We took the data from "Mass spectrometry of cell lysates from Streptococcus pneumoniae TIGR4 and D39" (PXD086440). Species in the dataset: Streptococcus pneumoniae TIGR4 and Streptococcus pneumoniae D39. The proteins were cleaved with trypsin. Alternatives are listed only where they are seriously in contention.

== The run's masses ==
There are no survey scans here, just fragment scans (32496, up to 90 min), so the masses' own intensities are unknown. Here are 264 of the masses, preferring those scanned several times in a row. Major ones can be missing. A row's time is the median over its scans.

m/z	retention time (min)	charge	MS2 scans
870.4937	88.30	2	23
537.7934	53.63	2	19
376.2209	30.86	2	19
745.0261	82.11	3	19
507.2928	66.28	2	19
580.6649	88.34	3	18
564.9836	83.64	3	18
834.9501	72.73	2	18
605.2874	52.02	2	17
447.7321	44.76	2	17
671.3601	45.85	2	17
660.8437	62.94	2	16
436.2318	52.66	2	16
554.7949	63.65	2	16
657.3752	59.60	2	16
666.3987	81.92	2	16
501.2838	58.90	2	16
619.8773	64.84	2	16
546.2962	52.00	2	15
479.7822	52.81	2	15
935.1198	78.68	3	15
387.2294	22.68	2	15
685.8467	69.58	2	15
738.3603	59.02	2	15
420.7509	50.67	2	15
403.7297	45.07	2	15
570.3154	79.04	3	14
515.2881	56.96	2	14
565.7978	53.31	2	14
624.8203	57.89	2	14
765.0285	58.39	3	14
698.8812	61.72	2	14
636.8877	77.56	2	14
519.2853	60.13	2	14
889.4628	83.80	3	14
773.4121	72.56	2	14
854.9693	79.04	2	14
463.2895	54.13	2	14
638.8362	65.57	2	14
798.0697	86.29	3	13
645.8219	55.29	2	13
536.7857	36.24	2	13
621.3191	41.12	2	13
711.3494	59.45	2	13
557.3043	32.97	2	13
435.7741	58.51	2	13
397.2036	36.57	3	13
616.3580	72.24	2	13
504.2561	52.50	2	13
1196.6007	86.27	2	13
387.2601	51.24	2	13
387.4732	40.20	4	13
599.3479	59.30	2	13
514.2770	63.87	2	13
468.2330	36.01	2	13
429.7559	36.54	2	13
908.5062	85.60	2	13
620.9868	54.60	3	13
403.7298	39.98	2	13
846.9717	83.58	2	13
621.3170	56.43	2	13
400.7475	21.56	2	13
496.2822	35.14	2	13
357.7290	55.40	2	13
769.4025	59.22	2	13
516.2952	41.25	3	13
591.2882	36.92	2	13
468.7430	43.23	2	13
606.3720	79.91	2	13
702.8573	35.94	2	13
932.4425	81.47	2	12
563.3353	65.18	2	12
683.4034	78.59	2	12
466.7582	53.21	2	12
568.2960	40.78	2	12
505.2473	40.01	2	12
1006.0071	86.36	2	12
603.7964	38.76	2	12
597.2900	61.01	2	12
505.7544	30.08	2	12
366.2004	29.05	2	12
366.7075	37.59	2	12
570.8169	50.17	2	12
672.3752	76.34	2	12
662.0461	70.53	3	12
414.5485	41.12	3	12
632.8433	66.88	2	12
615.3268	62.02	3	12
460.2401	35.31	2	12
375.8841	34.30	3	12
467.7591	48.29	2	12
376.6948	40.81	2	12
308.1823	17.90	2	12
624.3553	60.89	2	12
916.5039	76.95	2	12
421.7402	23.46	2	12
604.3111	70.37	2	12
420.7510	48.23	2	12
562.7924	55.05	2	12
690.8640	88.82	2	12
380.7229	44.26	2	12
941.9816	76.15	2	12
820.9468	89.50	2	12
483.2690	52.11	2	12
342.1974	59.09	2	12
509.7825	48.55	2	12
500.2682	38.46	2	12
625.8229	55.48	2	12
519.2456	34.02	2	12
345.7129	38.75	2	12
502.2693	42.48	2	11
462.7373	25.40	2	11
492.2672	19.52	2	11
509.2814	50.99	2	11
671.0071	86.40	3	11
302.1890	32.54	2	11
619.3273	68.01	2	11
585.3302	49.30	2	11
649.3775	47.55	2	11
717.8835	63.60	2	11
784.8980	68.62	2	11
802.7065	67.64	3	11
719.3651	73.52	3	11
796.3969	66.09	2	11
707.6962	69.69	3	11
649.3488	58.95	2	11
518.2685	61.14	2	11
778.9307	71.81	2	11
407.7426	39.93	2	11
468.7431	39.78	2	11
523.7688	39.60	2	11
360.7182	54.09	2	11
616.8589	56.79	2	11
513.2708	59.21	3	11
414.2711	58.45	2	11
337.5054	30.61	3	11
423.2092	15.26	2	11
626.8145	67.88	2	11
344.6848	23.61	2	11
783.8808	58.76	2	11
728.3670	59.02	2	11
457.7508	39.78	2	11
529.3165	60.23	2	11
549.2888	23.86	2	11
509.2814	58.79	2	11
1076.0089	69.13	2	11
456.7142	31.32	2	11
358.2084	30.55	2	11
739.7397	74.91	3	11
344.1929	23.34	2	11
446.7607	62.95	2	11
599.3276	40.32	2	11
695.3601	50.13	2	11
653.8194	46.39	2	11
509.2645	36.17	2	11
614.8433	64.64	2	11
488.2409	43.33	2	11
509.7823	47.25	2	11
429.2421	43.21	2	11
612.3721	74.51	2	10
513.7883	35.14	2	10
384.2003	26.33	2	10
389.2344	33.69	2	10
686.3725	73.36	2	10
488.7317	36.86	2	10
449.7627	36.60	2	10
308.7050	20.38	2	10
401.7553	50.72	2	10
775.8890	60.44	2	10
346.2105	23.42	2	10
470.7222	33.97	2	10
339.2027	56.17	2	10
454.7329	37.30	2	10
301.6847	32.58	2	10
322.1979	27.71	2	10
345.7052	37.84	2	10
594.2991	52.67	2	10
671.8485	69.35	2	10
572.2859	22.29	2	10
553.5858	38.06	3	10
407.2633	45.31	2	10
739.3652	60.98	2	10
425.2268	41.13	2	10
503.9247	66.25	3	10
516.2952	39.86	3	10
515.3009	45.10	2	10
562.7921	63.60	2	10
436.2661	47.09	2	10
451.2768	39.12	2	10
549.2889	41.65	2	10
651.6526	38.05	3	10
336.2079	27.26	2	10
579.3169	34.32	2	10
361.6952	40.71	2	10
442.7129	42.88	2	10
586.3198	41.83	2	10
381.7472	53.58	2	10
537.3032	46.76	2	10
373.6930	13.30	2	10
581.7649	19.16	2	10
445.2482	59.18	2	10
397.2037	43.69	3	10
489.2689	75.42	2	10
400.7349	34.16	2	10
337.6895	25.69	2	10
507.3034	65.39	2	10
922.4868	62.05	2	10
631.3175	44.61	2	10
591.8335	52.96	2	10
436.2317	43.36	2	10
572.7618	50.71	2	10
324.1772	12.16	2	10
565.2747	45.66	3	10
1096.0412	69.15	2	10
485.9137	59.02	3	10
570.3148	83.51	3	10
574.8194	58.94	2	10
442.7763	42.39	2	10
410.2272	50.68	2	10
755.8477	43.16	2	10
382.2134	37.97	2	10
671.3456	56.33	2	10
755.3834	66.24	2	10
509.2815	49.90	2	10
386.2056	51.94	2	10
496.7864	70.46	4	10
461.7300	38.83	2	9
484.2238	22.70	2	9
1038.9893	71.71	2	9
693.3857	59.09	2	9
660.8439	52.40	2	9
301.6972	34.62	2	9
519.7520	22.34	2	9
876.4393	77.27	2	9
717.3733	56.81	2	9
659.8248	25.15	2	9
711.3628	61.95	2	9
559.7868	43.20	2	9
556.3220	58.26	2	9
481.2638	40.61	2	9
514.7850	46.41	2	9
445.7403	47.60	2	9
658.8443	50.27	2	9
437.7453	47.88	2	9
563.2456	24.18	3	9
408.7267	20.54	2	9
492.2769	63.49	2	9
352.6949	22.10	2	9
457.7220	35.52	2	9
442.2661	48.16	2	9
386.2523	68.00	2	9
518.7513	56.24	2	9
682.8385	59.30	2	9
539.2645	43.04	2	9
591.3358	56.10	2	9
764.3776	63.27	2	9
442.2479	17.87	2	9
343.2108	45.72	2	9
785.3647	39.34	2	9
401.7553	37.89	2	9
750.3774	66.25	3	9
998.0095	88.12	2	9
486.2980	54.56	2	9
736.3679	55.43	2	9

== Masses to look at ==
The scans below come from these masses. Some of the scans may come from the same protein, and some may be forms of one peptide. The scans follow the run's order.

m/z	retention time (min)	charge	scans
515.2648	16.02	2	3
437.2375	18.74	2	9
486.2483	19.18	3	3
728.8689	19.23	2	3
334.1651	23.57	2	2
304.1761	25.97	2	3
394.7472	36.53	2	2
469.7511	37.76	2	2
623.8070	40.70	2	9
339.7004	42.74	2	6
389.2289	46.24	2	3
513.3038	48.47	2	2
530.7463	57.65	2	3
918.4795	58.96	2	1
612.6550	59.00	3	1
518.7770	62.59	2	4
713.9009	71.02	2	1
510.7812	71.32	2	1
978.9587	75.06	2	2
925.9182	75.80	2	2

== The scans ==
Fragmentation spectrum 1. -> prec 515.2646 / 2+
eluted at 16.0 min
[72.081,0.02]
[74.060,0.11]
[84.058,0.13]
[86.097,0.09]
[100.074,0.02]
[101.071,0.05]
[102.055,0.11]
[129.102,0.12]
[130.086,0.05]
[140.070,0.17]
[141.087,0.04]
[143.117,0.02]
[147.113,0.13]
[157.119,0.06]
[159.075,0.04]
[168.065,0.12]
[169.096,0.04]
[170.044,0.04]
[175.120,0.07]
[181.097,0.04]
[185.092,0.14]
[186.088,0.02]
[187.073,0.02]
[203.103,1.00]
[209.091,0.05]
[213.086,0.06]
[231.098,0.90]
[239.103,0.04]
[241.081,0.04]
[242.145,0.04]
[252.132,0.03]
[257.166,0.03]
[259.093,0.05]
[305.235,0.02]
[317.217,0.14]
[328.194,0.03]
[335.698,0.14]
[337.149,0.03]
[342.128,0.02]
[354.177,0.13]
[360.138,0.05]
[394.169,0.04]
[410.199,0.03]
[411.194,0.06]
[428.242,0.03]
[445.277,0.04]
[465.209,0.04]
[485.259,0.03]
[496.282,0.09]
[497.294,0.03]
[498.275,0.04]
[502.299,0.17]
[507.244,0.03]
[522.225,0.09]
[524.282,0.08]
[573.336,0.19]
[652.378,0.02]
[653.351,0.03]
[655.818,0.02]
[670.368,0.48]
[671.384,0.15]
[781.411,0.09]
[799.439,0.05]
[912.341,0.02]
Possible sequences: {"TEEPAGQGIK": 0.99}
Explained peaks:
[72.081,0.02] unknown
[74.060,0.11] a1
[84.058,0.13] unknown
[86.097,0.09] imm(L/I)
[100.074,0.02] unknown
[101.071,0.05] imm(Q)
[102.055,0.11] imm(E)
[129.102,0.12] y1-H2O
[130.086,0.05] y1-NH3
[140.070,0.17] unknown
[141.087,0.04] unknown
[143.117,0.02] unknown
[147.113,0.13] y1
[157.119,0.06] unknown
[159.075,0.04] unknown
[168.065,0.12] unknown
[169.096,0.04] internal-PA
[170.044,0.04] unknown
[175.120,0.07] unknown
[181.097,0.04] unknown
[185.092,0.14] unknown
[186.088,0.02] internal-GQ
[187.073,0.02] unknown
[203.103,1.00] a2
[209.091,0.05] unknown
[213.086,0.06] b2-H2O
[231.098,0.90] b2
[239.103,0.04] unknown
[241.081,0.04] internal-EE-H2O
[242.145,0.04] unknown
[252.132,0.03] unknown
[257.166,0.03] unknown
[259.093,0.05] internal-EE
[305.235,0.02] unknown
[317.217,0.14] y3
[328.194,0.03] unknown
[335.698,0.14] y7(2+)
[337.149,0.03] unknown
[342.128,0.02] b3-H2O
[354.177,0.13] internal-PAGQ
[360.138,0.05] b3
[394.169,0.04] unknown
[410.199,0.03] unknown
[411.194,0.06] unknown
[428.242,0.03] unknown
[445.277,0.04] y4
[465.209,0.04] unknown
[485.259,0.03] unknown
[496.282,0.09] unknown
[497.294,0.03] unknown
[498.275,0.04] unknown
[502.299,0.17] y5
[507.244,0.03] unknown
[522.225,0.09] unknown
[524.282,0.08] internal-PAGQGI
[573.336,0.19] y6
[652.378,0.02] unknown
[653.351,0.03] unknown
[655.818,0.02] unknown
[670.368,0.48] unknown
[671.384,0.15] unknown
[781.411,0.09] unknown
[799.439,0.05] unknown
[912.341,0.02] unknown

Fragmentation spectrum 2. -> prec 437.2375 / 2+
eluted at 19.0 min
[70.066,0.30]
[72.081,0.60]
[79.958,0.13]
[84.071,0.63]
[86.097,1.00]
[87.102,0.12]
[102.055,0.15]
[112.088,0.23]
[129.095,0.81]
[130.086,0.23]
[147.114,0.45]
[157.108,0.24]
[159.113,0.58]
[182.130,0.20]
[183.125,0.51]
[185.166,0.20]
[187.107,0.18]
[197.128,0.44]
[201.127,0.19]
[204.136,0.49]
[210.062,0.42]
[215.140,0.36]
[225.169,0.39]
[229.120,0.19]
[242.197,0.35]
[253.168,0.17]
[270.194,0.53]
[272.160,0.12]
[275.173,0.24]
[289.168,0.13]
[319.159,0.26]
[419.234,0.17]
Possible sequences: unassigned

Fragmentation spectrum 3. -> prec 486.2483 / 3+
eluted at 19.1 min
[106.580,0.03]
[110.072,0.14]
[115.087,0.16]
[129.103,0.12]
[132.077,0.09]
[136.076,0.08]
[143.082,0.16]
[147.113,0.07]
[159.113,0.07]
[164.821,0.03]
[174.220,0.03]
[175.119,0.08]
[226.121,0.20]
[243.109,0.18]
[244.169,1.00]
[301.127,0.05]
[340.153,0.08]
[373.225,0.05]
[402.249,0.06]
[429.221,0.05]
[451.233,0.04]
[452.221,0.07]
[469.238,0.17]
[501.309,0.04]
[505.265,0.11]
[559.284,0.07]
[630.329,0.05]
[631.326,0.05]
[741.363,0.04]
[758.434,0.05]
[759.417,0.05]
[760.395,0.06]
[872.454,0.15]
Possible sequences: {"AAAAYHNQEVVQR": 0.99}
Explained peaks:
[106.580,0.03] unknown
[110.072,0.14] imm(H)
[115.087,0.16] a2
[129.103,0.12] unknown
[132.077,0.09] unknown
[136.076,0.08] imm(Y)
[143.082,0.16] b2
[147.113,0.07] unknown
[159.113,0.07] unknown
[164.821,0.03] unknown
[174.220,0.03] unknown
[175.119,0.08] y1
[226.121,0.20] unknown
[243.109,0.18] unknown
[244.169,1.00] unknown
[301.127,0.05] unknown
[340.153,0.08] unknown
[373.225,0.05] unknown
[402.249,0.06] y3
[429.221,0.05] unknown
[451.233,0.04] unknown
[452.221,0.07] unknown
[469.238,0.17] unknown
[501.309,0.04] y4
[505.265,0.11] y8(2+)
[559.284,0.07] unknown
[630.329,0.05] unknown
[631.326,0.05] unknown
[741.363,0.04] unknown
[758.434,0.05] unknown
[759.417,0.05] unknown
[760.395,0.06] unknown
[872.454,0.15] y7

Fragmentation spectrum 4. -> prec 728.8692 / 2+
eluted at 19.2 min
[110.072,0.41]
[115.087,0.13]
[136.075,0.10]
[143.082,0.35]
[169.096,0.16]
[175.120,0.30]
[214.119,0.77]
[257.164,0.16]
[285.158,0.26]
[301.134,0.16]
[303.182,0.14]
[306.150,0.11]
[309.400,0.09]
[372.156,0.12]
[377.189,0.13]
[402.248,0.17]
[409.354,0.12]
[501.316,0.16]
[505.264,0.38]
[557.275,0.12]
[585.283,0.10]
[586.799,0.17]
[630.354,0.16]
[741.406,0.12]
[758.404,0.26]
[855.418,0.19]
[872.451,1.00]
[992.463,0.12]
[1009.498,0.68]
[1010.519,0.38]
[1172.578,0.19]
The same neutral mass as scan 3, at another charge and at about the same time. Recurring here: scan 3's b2, y1, y3, y4, y7 and y8(2+).
Possible sequences: {"AAAAYHNQEVVQR": 0.99}
Explained peaks:
[110.072,0.41] imm(H)
[115.087,0.13] a2
[136.075,0.10] imm(Y)
[143.082,0.35] b2
[169.096,0.16] unknown
[175.120,0.30] y1
[214.119,0.77] b3
[257.164,0.16] a4
[285.158,0.26] b4
[301.134,0.16] unknown
[303.182,0.14] y2
[306.150,0.11] unknown
[309.400,0.09] unknown
[372.156,0.12] internal-NQE
[377.189,0.13] unknown
[402.248,0.17] y3
[409.354,0.12] unknown
[501.316,0.16] y4
[505.264,0.38] y8(2+)
[557.275,0.12] unknown
[585.283,0.10] b6
[586.799,0.17] y9(2+)
[630.354,0.16] y5
[741.406,0.12] unknown
[758.404,0.26] y6
[855.418,0.19] y7-NH3
[872.451,1.00] y7
[992.463,0.12] unknown
[1009.498,0.68] y8
[1010.519,0.38] unknown
[1172.578,0.19] y9

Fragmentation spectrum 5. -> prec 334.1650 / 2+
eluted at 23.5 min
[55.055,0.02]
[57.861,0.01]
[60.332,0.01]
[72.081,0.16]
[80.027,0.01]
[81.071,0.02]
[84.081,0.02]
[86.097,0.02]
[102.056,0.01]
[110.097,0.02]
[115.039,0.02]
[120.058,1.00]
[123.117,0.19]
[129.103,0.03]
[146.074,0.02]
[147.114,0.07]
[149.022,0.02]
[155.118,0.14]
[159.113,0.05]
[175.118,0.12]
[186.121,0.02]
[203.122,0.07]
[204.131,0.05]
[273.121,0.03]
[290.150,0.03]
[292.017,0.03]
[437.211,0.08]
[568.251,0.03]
Possible sequences: not identified

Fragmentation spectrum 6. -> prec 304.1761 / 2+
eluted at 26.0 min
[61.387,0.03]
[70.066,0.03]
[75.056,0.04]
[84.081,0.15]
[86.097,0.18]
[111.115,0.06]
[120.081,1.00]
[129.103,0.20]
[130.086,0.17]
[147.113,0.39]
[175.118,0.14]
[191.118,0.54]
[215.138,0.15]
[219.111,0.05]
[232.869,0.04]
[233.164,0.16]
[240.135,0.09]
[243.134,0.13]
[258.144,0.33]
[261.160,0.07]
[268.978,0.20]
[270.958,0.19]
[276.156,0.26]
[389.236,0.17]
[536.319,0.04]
Possible sequences: no reliable match

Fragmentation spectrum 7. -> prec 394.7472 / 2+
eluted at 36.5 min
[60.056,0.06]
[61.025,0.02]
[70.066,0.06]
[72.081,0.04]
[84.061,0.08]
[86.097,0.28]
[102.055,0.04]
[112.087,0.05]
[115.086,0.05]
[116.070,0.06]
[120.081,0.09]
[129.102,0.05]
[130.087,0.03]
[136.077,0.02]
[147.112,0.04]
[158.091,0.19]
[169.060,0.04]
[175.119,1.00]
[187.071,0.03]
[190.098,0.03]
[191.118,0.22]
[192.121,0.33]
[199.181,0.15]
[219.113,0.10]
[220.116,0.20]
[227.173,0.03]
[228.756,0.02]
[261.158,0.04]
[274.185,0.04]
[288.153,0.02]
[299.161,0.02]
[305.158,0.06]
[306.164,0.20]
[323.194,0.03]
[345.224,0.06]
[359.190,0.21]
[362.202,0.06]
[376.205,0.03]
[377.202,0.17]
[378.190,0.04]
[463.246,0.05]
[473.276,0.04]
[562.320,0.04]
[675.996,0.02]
Possible sequences: {"LIVTTGGK": 0.99}
Explained peaks:
[60.056,0.06] unknown
[61.025,0.02] unknown
[70.066,0.06] unknown
[72.081,0.04] imm(V)
[84.061,0.08] unknown
[86.097,0.28] imm(L/I)
[102.055,0.04] unknown
[112.087,0.05] unknown
[115.086,0.05] unknown
[116.070,0.06] unknown
[120.081,0.09] unknown
[129.102,0.05] y1-H2O
[130.087,0.03] y1-NH3
[136.077,0.02] unknown
[147.112,0.04] y1
[158.091,0.19] unknown
[169.060,0.04] unknown
[175.119,1.00] unknown
[187.071,0.03] unknown
[190.098,0.03] unknown
[191.118,0.22] unknown
[192.121,0.33] unknown
[199.181,0.15] a2
[219.113,0.10] unknown
[220.116,0.20] unknown
[227.173,0.03] b2
[228.756,0.02] unknown
[261.158,0.04] y3
[274.185,0.04] unknown
[288.153,0.02] unknown
[299.161,0.02] unknown
[305.158,0.06] unknown
[306.164,0.20] unknown
[323.194,0.03] unknown
[345.224,0.06] unknown
[359.190,0.21] unknown
[362.202,0.06] y4
[376.205,0.03] unknown
[377.202,0.17] unknown
[378.190,0.04] unknown
[463.246,0.05] y5
[473.276,0.04] unknown
[562.320,0.04] y6
[675.996,0.02] unknown

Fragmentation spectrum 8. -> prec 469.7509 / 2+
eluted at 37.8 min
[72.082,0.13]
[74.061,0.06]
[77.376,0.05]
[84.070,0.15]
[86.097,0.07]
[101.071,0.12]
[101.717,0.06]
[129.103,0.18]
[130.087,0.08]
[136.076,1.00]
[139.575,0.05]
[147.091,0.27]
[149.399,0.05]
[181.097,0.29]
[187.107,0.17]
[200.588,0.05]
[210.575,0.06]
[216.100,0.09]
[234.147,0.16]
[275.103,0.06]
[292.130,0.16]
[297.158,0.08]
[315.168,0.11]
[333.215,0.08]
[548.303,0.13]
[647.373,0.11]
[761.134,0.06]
Possible sequences: {"YQVSQVSK": 0.99}
Explained peaks:
[72.082,0.13] imm(V)
[74.061,0.06] unknown
[77.376,0.05] unknown
[84.070,0.15] unknown
[86.097,0.07] unknown
[101.071,0.12] imm(Q)
[101.717,0.06] unknown
[129.103,0.18] y1-H2O
[130.087,0.08] y1-NH3
[136.076,1.00] imm(Y)
[139.575,0.05] unknown
[147.091,0.27] unknown
[149.399,0.05] unknown
[181.097,0.29] unknown
[187.107,0.17] internal-VS
[200.588,0.05] unknown
[210.575,0.06] unknown
[216.100,0.09] internal-SQ
[234.147,0.16] y2
[275.103,0.06] b2-NH3
[292.130,0.16] b2
[297.158,0.08] internal-QVS-H2O
[315.168,0.11] internal-QVS
[333.215,0.08] y3
[548.303,0.13] y5
[647.373,0.11] y6
[761.134,0.06] unknown

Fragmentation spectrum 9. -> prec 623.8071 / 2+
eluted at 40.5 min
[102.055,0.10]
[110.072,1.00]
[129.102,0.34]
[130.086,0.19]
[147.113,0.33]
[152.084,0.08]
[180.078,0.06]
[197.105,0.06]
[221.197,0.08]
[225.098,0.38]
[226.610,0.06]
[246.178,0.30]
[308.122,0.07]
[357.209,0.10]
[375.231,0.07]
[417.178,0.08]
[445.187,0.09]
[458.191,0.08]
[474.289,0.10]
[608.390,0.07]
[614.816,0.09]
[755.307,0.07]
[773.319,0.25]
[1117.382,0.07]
Possible sequences: {"HSGYVNDVEVK": 0.99}
Explained peaks:
[102.055,0.10] imm(E)
[110.072,1.00] imm(H)
[129.102,0.34] y1-H2O
[130.086,0.19] y1-NH3
[147.113,0.33] y1
[152.084,0.08] unknown
[180.078,0.06] unknown
[197.105,0.06] a2
[221.197,0.08] unknown
[225.098,0.38] b2
[226.610,0.06] unknown
[246.178,0.30] y2
[308.122,0.07] internal-SGY
[357.209,0.10] y3-H2O
[375.231,0.07] y3
[417.178,0.08] unknown
[445.187,0.09] b4
[458.191,0.08] internal-NDVE
[474.289,0.10] y4
[608.390,0.07] unknown
[614.816,0.09] unknown
[755.307,0.07] b7-H2O
[773.319,0.25] b7
[1117.382,0.07] unknown

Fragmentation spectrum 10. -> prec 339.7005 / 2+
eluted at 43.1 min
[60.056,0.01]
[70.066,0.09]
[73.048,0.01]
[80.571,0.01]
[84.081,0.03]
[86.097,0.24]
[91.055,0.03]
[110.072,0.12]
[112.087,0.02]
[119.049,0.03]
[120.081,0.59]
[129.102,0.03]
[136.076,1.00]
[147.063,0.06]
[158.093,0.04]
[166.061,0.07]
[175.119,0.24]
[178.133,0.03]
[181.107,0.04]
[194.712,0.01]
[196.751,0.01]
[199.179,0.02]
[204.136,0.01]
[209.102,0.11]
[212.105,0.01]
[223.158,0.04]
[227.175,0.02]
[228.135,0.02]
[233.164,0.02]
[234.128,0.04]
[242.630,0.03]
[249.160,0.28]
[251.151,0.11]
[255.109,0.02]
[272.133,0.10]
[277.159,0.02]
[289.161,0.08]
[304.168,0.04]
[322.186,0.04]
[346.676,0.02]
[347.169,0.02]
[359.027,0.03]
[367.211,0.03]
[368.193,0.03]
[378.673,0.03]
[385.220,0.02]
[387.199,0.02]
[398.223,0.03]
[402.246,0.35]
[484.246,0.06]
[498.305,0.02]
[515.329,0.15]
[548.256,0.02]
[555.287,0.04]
Possible sequences: not identified

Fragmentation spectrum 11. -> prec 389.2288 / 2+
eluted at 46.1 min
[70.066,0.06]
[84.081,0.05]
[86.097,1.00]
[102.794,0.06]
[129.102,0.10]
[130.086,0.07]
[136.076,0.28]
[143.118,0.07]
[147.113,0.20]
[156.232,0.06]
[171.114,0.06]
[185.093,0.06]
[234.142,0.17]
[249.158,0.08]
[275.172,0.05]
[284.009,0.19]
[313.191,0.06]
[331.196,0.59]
Possible sequences: {"LGLYPSK": 0.90}
Explained peaks:
[70.066,0.06] imm(P)
[84.081,0.05] imm(K-NH3)
[86.097,1.00] imm(L/I)
[102.794,0.06] unknown
[129.102,0.10] y1-H2O
[130.086,0.07] y1-NH3
[136.076,0.28] imm(Y)
[143.118,0.07] a2
[147.113,0.20] y1
[156.232,0.06] unknown
[171.114,0.06] b2
[185.093,0.06] internal-PS
[234.142,0.17] y2
[249.158,0.08] unknown
[275.172,0.05] unknown
[284.009,0.19] unknown
[313.191,0.06] y3-H2O
[331.196,0.59] y3

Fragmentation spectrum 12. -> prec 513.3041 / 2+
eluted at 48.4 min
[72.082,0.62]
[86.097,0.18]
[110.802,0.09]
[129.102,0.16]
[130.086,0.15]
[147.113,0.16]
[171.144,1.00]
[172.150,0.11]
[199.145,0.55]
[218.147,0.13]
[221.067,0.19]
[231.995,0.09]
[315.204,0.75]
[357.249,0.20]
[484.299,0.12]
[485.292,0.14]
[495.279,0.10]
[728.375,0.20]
Possible sequences: {"VVVAGDGLPAK": 0.90}
Explained peaks:
[72.082,0.62] imm(V)
[86.097,0.18] imm(L/I)
[110.802,0.09] unknown
[129.102,0.16] y1-H2O
[130.086,0.15] y1-NH3
[147.113,0.16] y1
[171.144,1.00] unknown
[172.150,0.11] unknown
[199.145,0.55] b2
[218.147,0.13] y2
[221.067,0.19] unknown
[231.995,0.09] unknown
[315.204,0.75] y3
[357.249,0.20] unknown
[484.299,0.12] unknown
[485.292,0.14] unknown
[495.279,0.10] unknown
[728.375,0.20] unknown

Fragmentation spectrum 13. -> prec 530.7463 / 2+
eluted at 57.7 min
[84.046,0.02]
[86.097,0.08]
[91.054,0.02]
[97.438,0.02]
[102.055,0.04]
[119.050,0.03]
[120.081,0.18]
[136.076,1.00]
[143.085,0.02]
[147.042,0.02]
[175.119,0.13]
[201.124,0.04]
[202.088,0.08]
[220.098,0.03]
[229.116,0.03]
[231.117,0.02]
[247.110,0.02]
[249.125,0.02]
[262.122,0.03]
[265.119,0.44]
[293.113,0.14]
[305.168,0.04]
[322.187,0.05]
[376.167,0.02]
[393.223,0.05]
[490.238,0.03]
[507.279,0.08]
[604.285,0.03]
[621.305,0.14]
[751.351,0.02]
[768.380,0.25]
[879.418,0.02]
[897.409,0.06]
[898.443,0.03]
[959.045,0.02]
Possible sequences: {"YEFNNAFR": 0.99}
Explained peaks:
[84.046,0.02] imm(E-H2O)
[86.097,0.08] unknown
[91.054,0.02] unknown
[97.438,0.02] unknown
[102.055,0.04] imm(E)
[119.050,0.03] unknown
[120.081,0.18] imm(F)
[136.076,1.00] imm(Y)
[143.085,0.02] unknown
[147.042,0.02] unknown
[175.119,0.13] y1
[201.124,0.04] unknown
[202.088,0.08] unknown
[220.098,0.03] unknown
[229.116,0.03] unknown
[231.117,0.02] unknown
[247.110,0.02] unknown
[249.125,0.02] unknown
[262.122,0.03] unknown
[265.119,0.44] a2
[293.113,0.14] b2
[305.168,0.04] unknown
[322.187,0.05] y2
[376.167,0.02] unknown
[393.223,0.05] y3
[490.238,0.03] y4-NH3
[507.279,0.08] unknown
[604.285,0.03] y5-NH3
[621.305,0.14] y5
[751.351,0.02] y6-NH3
[768.380,0.25] y6
[879.418,0.02] y7-H2O
[897.409,0.06] y7
[898.443,0.03] unknown
[959.045,0.02] unknown

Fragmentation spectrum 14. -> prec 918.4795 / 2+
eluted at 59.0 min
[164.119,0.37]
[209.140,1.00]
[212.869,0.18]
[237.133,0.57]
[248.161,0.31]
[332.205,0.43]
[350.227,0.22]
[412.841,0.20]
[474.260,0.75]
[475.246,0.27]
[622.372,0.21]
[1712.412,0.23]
Possible sequences: {"HVLGLEGANSAELAPETK": 0.60}
Explained peaks:
[164.119,0.37] unknown
[209.140,1.00] a2
[212.869,0.18] unknown
[237.133,0.57] b2
[248.161,0.31] y2
[332.205,0.43] b3-H2O
[350.227,0.22] unknown
[412.841,0.20] unknown
[474.260,0.75] y4
[475.246,0.27] unknown
[622.372,0.21] unknown
[1712.412,0.23] unknown

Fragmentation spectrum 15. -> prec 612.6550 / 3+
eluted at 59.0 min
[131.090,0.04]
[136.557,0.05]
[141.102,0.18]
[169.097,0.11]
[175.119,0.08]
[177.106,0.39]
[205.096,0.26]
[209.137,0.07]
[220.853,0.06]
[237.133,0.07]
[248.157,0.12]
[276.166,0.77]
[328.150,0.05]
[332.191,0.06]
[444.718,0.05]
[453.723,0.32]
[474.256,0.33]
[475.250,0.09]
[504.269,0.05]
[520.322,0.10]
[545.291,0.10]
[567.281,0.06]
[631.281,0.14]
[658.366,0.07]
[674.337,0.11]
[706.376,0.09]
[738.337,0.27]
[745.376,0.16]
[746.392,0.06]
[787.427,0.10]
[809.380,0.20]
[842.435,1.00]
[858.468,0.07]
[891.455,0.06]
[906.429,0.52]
Possible sequences: {"HVLGLEGANSAELAPETK": 0.99}
Explained peaks:
[131.090,0.04] unknown
[136.557,0.05] unknown
[141.102,0.18] unknown
[169.097,0.11] unknown
[175.119,0.08] unknown
[177.106,0.39] unknown
[205.096,0.26] unknown
[209.137,0.07] a2
[220.853,0.06] unknown
[237.133,0.07] b2
[248.157,0.12] y2
[276.166,0.77] unknown
[328.150,0.05] unknown
[332.191,0.06] unknown
[444.718,0.05] unknown
[453.723,0.32] unknown
[474.256,0.33] y4
[475.250,0.09] unknown
[504.269,0.05] unknown
[520.322,0.10] b5
[545.291,0.10] y5
[567.281,0.06] unknown
[631.281,0.14] unknown
[658.366,0.07] y6
[674.337,0.11] unknown
[706.376,0.09] b7
[738.337,0.27] unknown
[745.376,0.16] unknown
[746.392,0.06] unknown
[787.427,0.10] y7
[809.380,0.20] unknown
[842.435,1.00] unknown
[858.468,0.07] y8
[891.455,0.06] b9
[906.429,0.52] unknown

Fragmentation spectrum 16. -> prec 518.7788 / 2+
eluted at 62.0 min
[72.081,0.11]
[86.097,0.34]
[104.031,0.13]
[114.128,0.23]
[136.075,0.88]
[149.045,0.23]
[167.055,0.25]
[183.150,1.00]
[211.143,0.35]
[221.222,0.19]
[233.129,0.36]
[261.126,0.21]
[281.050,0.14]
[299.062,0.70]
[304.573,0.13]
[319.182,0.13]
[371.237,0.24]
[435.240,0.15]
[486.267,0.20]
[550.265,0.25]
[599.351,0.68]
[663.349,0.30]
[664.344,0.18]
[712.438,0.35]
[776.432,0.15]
Possible sequences: {"YPIIDIM(ox)R": 0.99}
Explained peaks:
[72.081,0.11] unknown
[86.097,0.34] imm(L/I)
[104.031,0.13] unknown
[114.128,0.23] unknown
[136.075,0.88] imm(Y)
[149.045,0.23] unknown
[167.055,0.25] unknown
[183.150,1.00] unknown
[211.143,0.35] unknown
[221.222,0.19] unknown
[233.129,0.36] a2
[261.126,0.21] b2
[281.050,0.14] unknown
[299.062,0.70] unknown
[304.573,0.13] unknown
[319.182,0.13] unknown
[371.237,0.24] unknown
[435.240,0.15] y3
[486.267,0.20] y4-CH4SO
[550.265,0.25] y4
[599.351,0.68] y5-CH4SO
[663.349,0.30] y5
[664.344,0.18] unknown
[712.438,0.35] y6-CH4SO
[776.432,0.15] y6

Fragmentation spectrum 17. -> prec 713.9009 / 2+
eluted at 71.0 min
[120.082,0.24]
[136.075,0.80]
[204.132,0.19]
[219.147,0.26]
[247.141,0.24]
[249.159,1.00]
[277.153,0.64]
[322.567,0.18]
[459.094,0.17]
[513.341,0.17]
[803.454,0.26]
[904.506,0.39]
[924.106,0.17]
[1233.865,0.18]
Possible sequences: {"YIFVTGGVVSSIGK": 0.90}
Explained peaks:
[120.082,0.24] imm(F)
[136.075,0.80] imm(Y)
[204.132,0.19] y2
[219.147,0.26] unknown
[247.141,0.24] unknown
[249.159,1.00] a2
[277.153,0.64] b2
[322.567,0.18] unknown
[459.094,0.17] unknown
[513.341,0.17] unknown
[803.454,0.26] y9
[904.506,0.39] y10
[924.106,0.17] unknown
[1233.865,0.18] unknown

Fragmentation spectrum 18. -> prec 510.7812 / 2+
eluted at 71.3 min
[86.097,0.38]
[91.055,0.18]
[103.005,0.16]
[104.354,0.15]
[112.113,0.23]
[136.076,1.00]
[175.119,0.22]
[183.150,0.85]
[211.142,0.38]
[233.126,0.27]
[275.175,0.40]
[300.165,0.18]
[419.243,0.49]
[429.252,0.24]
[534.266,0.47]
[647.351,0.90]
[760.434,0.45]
Compared with scan 16, the neutral mass is about 16.00 Da lighter. Shifted by that mass: that scan's y3 to 419.243, y4 to 534.266, y5 to 647.351, y6 to 760.434.
Possible sequences: {"YPIIDIMR": 0.99}
Explained peaks:
[86.097,0.38] imm(L/I)
[91.055,0.18] unknown
[103.005,0.16] unknown
[104.354,0.15] unknown
[112.113,0.23] unknown
[136.076,1.00] imm(Y)
[175.119,0.22] y1
[183.150,0.85] internal-PI-CO
[211.142,0.38] internal-PI
[233.126,0.27] a2
[275.175,0.40] unknown
[300.165,0.18] unknown
[419.243,0.49] y3
[429.252,0.24] y7(2+)
[534.266,0.47] y4
[647.351,0.90] y5
[760.434,0.45] y6

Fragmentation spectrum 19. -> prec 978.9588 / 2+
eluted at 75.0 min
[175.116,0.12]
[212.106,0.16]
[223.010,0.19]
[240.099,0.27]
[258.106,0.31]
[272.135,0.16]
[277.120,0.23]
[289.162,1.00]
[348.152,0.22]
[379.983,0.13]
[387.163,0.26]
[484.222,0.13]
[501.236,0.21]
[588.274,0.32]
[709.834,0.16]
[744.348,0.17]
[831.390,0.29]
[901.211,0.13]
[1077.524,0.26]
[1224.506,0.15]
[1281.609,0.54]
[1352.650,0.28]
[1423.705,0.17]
Possible sequences: {"EQFEAAGFVFSGVSPDNR": 0.99}
Explained peaks:
[175.116,0.12] y1
[212.106,0.16] unknown
[223.010,0.19] unknown
[240.099,0.27] b2-H2O
[258.106,0.31] b2
[272.135,0.16] y2-NH3
[277.120,0.23] unknown
[289.162,1.00] y2
[348.152,0.22] internal-FEA
[379.983,0.13] unknown
[387.163,0.26] b3-H2O
[484.222,0.13] y4-NH3
[501.236,0.21] y4
[588.274,0.32] y5
[709.834,0.16] unknown
[744.348,0.17] y7
[831.390,0.29] y8
[901.211,0.13] unknown
[1077.524,0.26] y10
[1224.506,0.15] unknown
[1281.609,0.54] y12
[1352.650,0.28] y13
[1423.705,0.17] y14

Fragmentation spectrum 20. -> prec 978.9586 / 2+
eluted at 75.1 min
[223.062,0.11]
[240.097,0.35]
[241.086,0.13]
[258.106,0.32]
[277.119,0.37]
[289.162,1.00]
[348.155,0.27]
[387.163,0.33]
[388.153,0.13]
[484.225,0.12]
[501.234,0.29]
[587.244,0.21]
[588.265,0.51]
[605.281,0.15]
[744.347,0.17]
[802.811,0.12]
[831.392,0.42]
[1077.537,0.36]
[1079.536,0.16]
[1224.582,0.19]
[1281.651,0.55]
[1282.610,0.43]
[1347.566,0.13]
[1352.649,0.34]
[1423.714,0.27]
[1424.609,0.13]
Same precursor as scan 19 and at about the same time. Recurring here: that scan's y2, y4, y5, y7, y8, y10, y13 and y14.
Possible sequences: {"EQFEAAGFVFSGVSPDNR": 0.99}
Explained peaks:
[223.062,0.11] unknown
[240.097,0.35] b2-H2O
[241.086,0.13] b2-NH3
[258.106,0.32] b2
[277.119,0.37] internal-FE
[289.162,1.00] y2
[348.155,0.27] internal-FEA
[387.163,0.33] b3-H2O
[388.153,0.13] b3-NH3
[484.225,0.12] unknown
[501.234,0.29] y4
[587.244,0.21] b5-H2O
[588.265,0.51] y5
[605.281,0.15] unknown
[744.347,0.17] y7
[802.811,0.12] unknown
[831.392,0.42] y8
[1077.537,0.36] y10
[1079.536,0.16] unknown
[1224.582,0.19] y11
[1281.651,0.55] unknown
[1282.610,0.43] unknown
[1347.566,0.13] unknown
[1352.649,0.34] y13
[1423.714,0.27] y14
[1424.609,0.13] unknown

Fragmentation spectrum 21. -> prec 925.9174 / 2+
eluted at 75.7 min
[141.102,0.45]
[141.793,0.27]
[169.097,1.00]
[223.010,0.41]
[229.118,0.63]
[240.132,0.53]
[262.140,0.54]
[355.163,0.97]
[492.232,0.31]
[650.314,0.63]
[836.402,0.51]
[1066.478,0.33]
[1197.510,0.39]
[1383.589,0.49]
Possible sequences: {"LDAPAADMTEWSAMVDK": 0.90}
Explained peaks:
[141.102,0.45] internal-AP-CO
[141.793,0.27] unknown
[169.097,1.00] internal-AP
[223.010,0.41] unknown
[229.118,0.63] b2
[240.132,0.53] internal-APA
[262.140,0.54] y2
[355.163,0.97] internal-DAPA
[492.232,0.31] unknown
[650.314,0.63] y6
[836.402,0.51] y7
[1066.478,0.33] y9
[1197.510,0.39] y10
[1383.589,0.49] y12

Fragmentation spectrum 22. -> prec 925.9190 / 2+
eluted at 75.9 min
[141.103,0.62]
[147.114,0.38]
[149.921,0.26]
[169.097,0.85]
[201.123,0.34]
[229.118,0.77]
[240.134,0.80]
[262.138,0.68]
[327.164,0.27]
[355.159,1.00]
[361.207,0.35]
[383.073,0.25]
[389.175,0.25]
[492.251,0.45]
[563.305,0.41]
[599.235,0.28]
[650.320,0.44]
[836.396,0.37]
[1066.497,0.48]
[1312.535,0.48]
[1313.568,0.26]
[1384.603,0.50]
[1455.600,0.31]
The same precursor as scan 21 and at about the same time. Shared peaks include scan 21's b2, y2, y6, y7 and y9.
Possible sequences: {"LDAPAADMTEWSAMVDK": 0.99}
Explained peaks:
[141.103,0.62] internal-AP-CO
[147.114,0.38] y1
[149.921,0.26] unknown
[169.097,0.85] internal-AP
[201.123,0.34] a2
[229.118,0.77] b2
[240.134,0.80] internal-APA
[262.138,0.68] y2
[327.164,0.27] unknown
[355.159,1.00] internal-DAPA
[361.207,0.35] y3
[383.073,0.25] unknown
[389.175,0.25] unknown
[492.251,0.45] y4
[563.305,0.41] unknown
[599.235,0.28] unknown
[650.320,0.44] y6
[836.396,0.37] y7
[1066.497,0.48] y9
[1312.535,0.48] y11
[1313.568,0.26] unknown
[1384.603,0.50] unknown
[1455.600,0.31] unknown

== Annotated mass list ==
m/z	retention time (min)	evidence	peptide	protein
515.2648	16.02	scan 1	TEEPAGQGIK	pyrG
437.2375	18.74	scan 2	not assigned	-
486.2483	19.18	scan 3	AAAAYHNQEVVQR	pyrG
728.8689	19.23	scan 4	AAAAYHNQEVVQR	pyrG
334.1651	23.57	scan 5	not assigned	-
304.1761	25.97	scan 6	not assigned	-
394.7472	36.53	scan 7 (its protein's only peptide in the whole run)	LIVTTGGK	Pyridine nucleotide-disulphide oxidoreductase (A0A0H2ZR16) (rests on one peptide)
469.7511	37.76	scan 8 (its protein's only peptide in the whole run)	YQVSQVSK	srtA (rests on one peptide)
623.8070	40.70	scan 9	HSGYVNDVEVK	a variant or close relative of pyrG
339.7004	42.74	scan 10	not assigned	-
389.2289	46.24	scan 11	LGLYPSK	pyrG
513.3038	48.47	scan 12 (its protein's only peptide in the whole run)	VVVAGDGLPAK	ruvA (rests on one peptide)
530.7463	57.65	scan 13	YEFNNAFR	pyrG
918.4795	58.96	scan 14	HVLGLEGANSAELAPETK (uncertain)	pyrG, if the peptide is right
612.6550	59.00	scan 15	HVLGLEGANSAELAPETK	pyrG
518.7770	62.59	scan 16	YPIIDIM(ox)R	pyrG
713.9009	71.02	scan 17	YIFVTGGVVSSIGK	pyrG
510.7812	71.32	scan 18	YPIIDIMR	pyrG
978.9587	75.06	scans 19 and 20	EQFEAAGFVFSGVSPDNR	pyrG
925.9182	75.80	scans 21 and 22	LDAPAADMTEWSAMVDK	pyrG

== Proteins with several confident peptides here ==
- Scans 1, 3, 4, 9, 11, 13, 15, 16, 17, 18, 19, 20, 21 and 22: 10 peptides of CTP synthase (pyrG, Q97S93) or of its close relatives. Scan 14 may belong here too.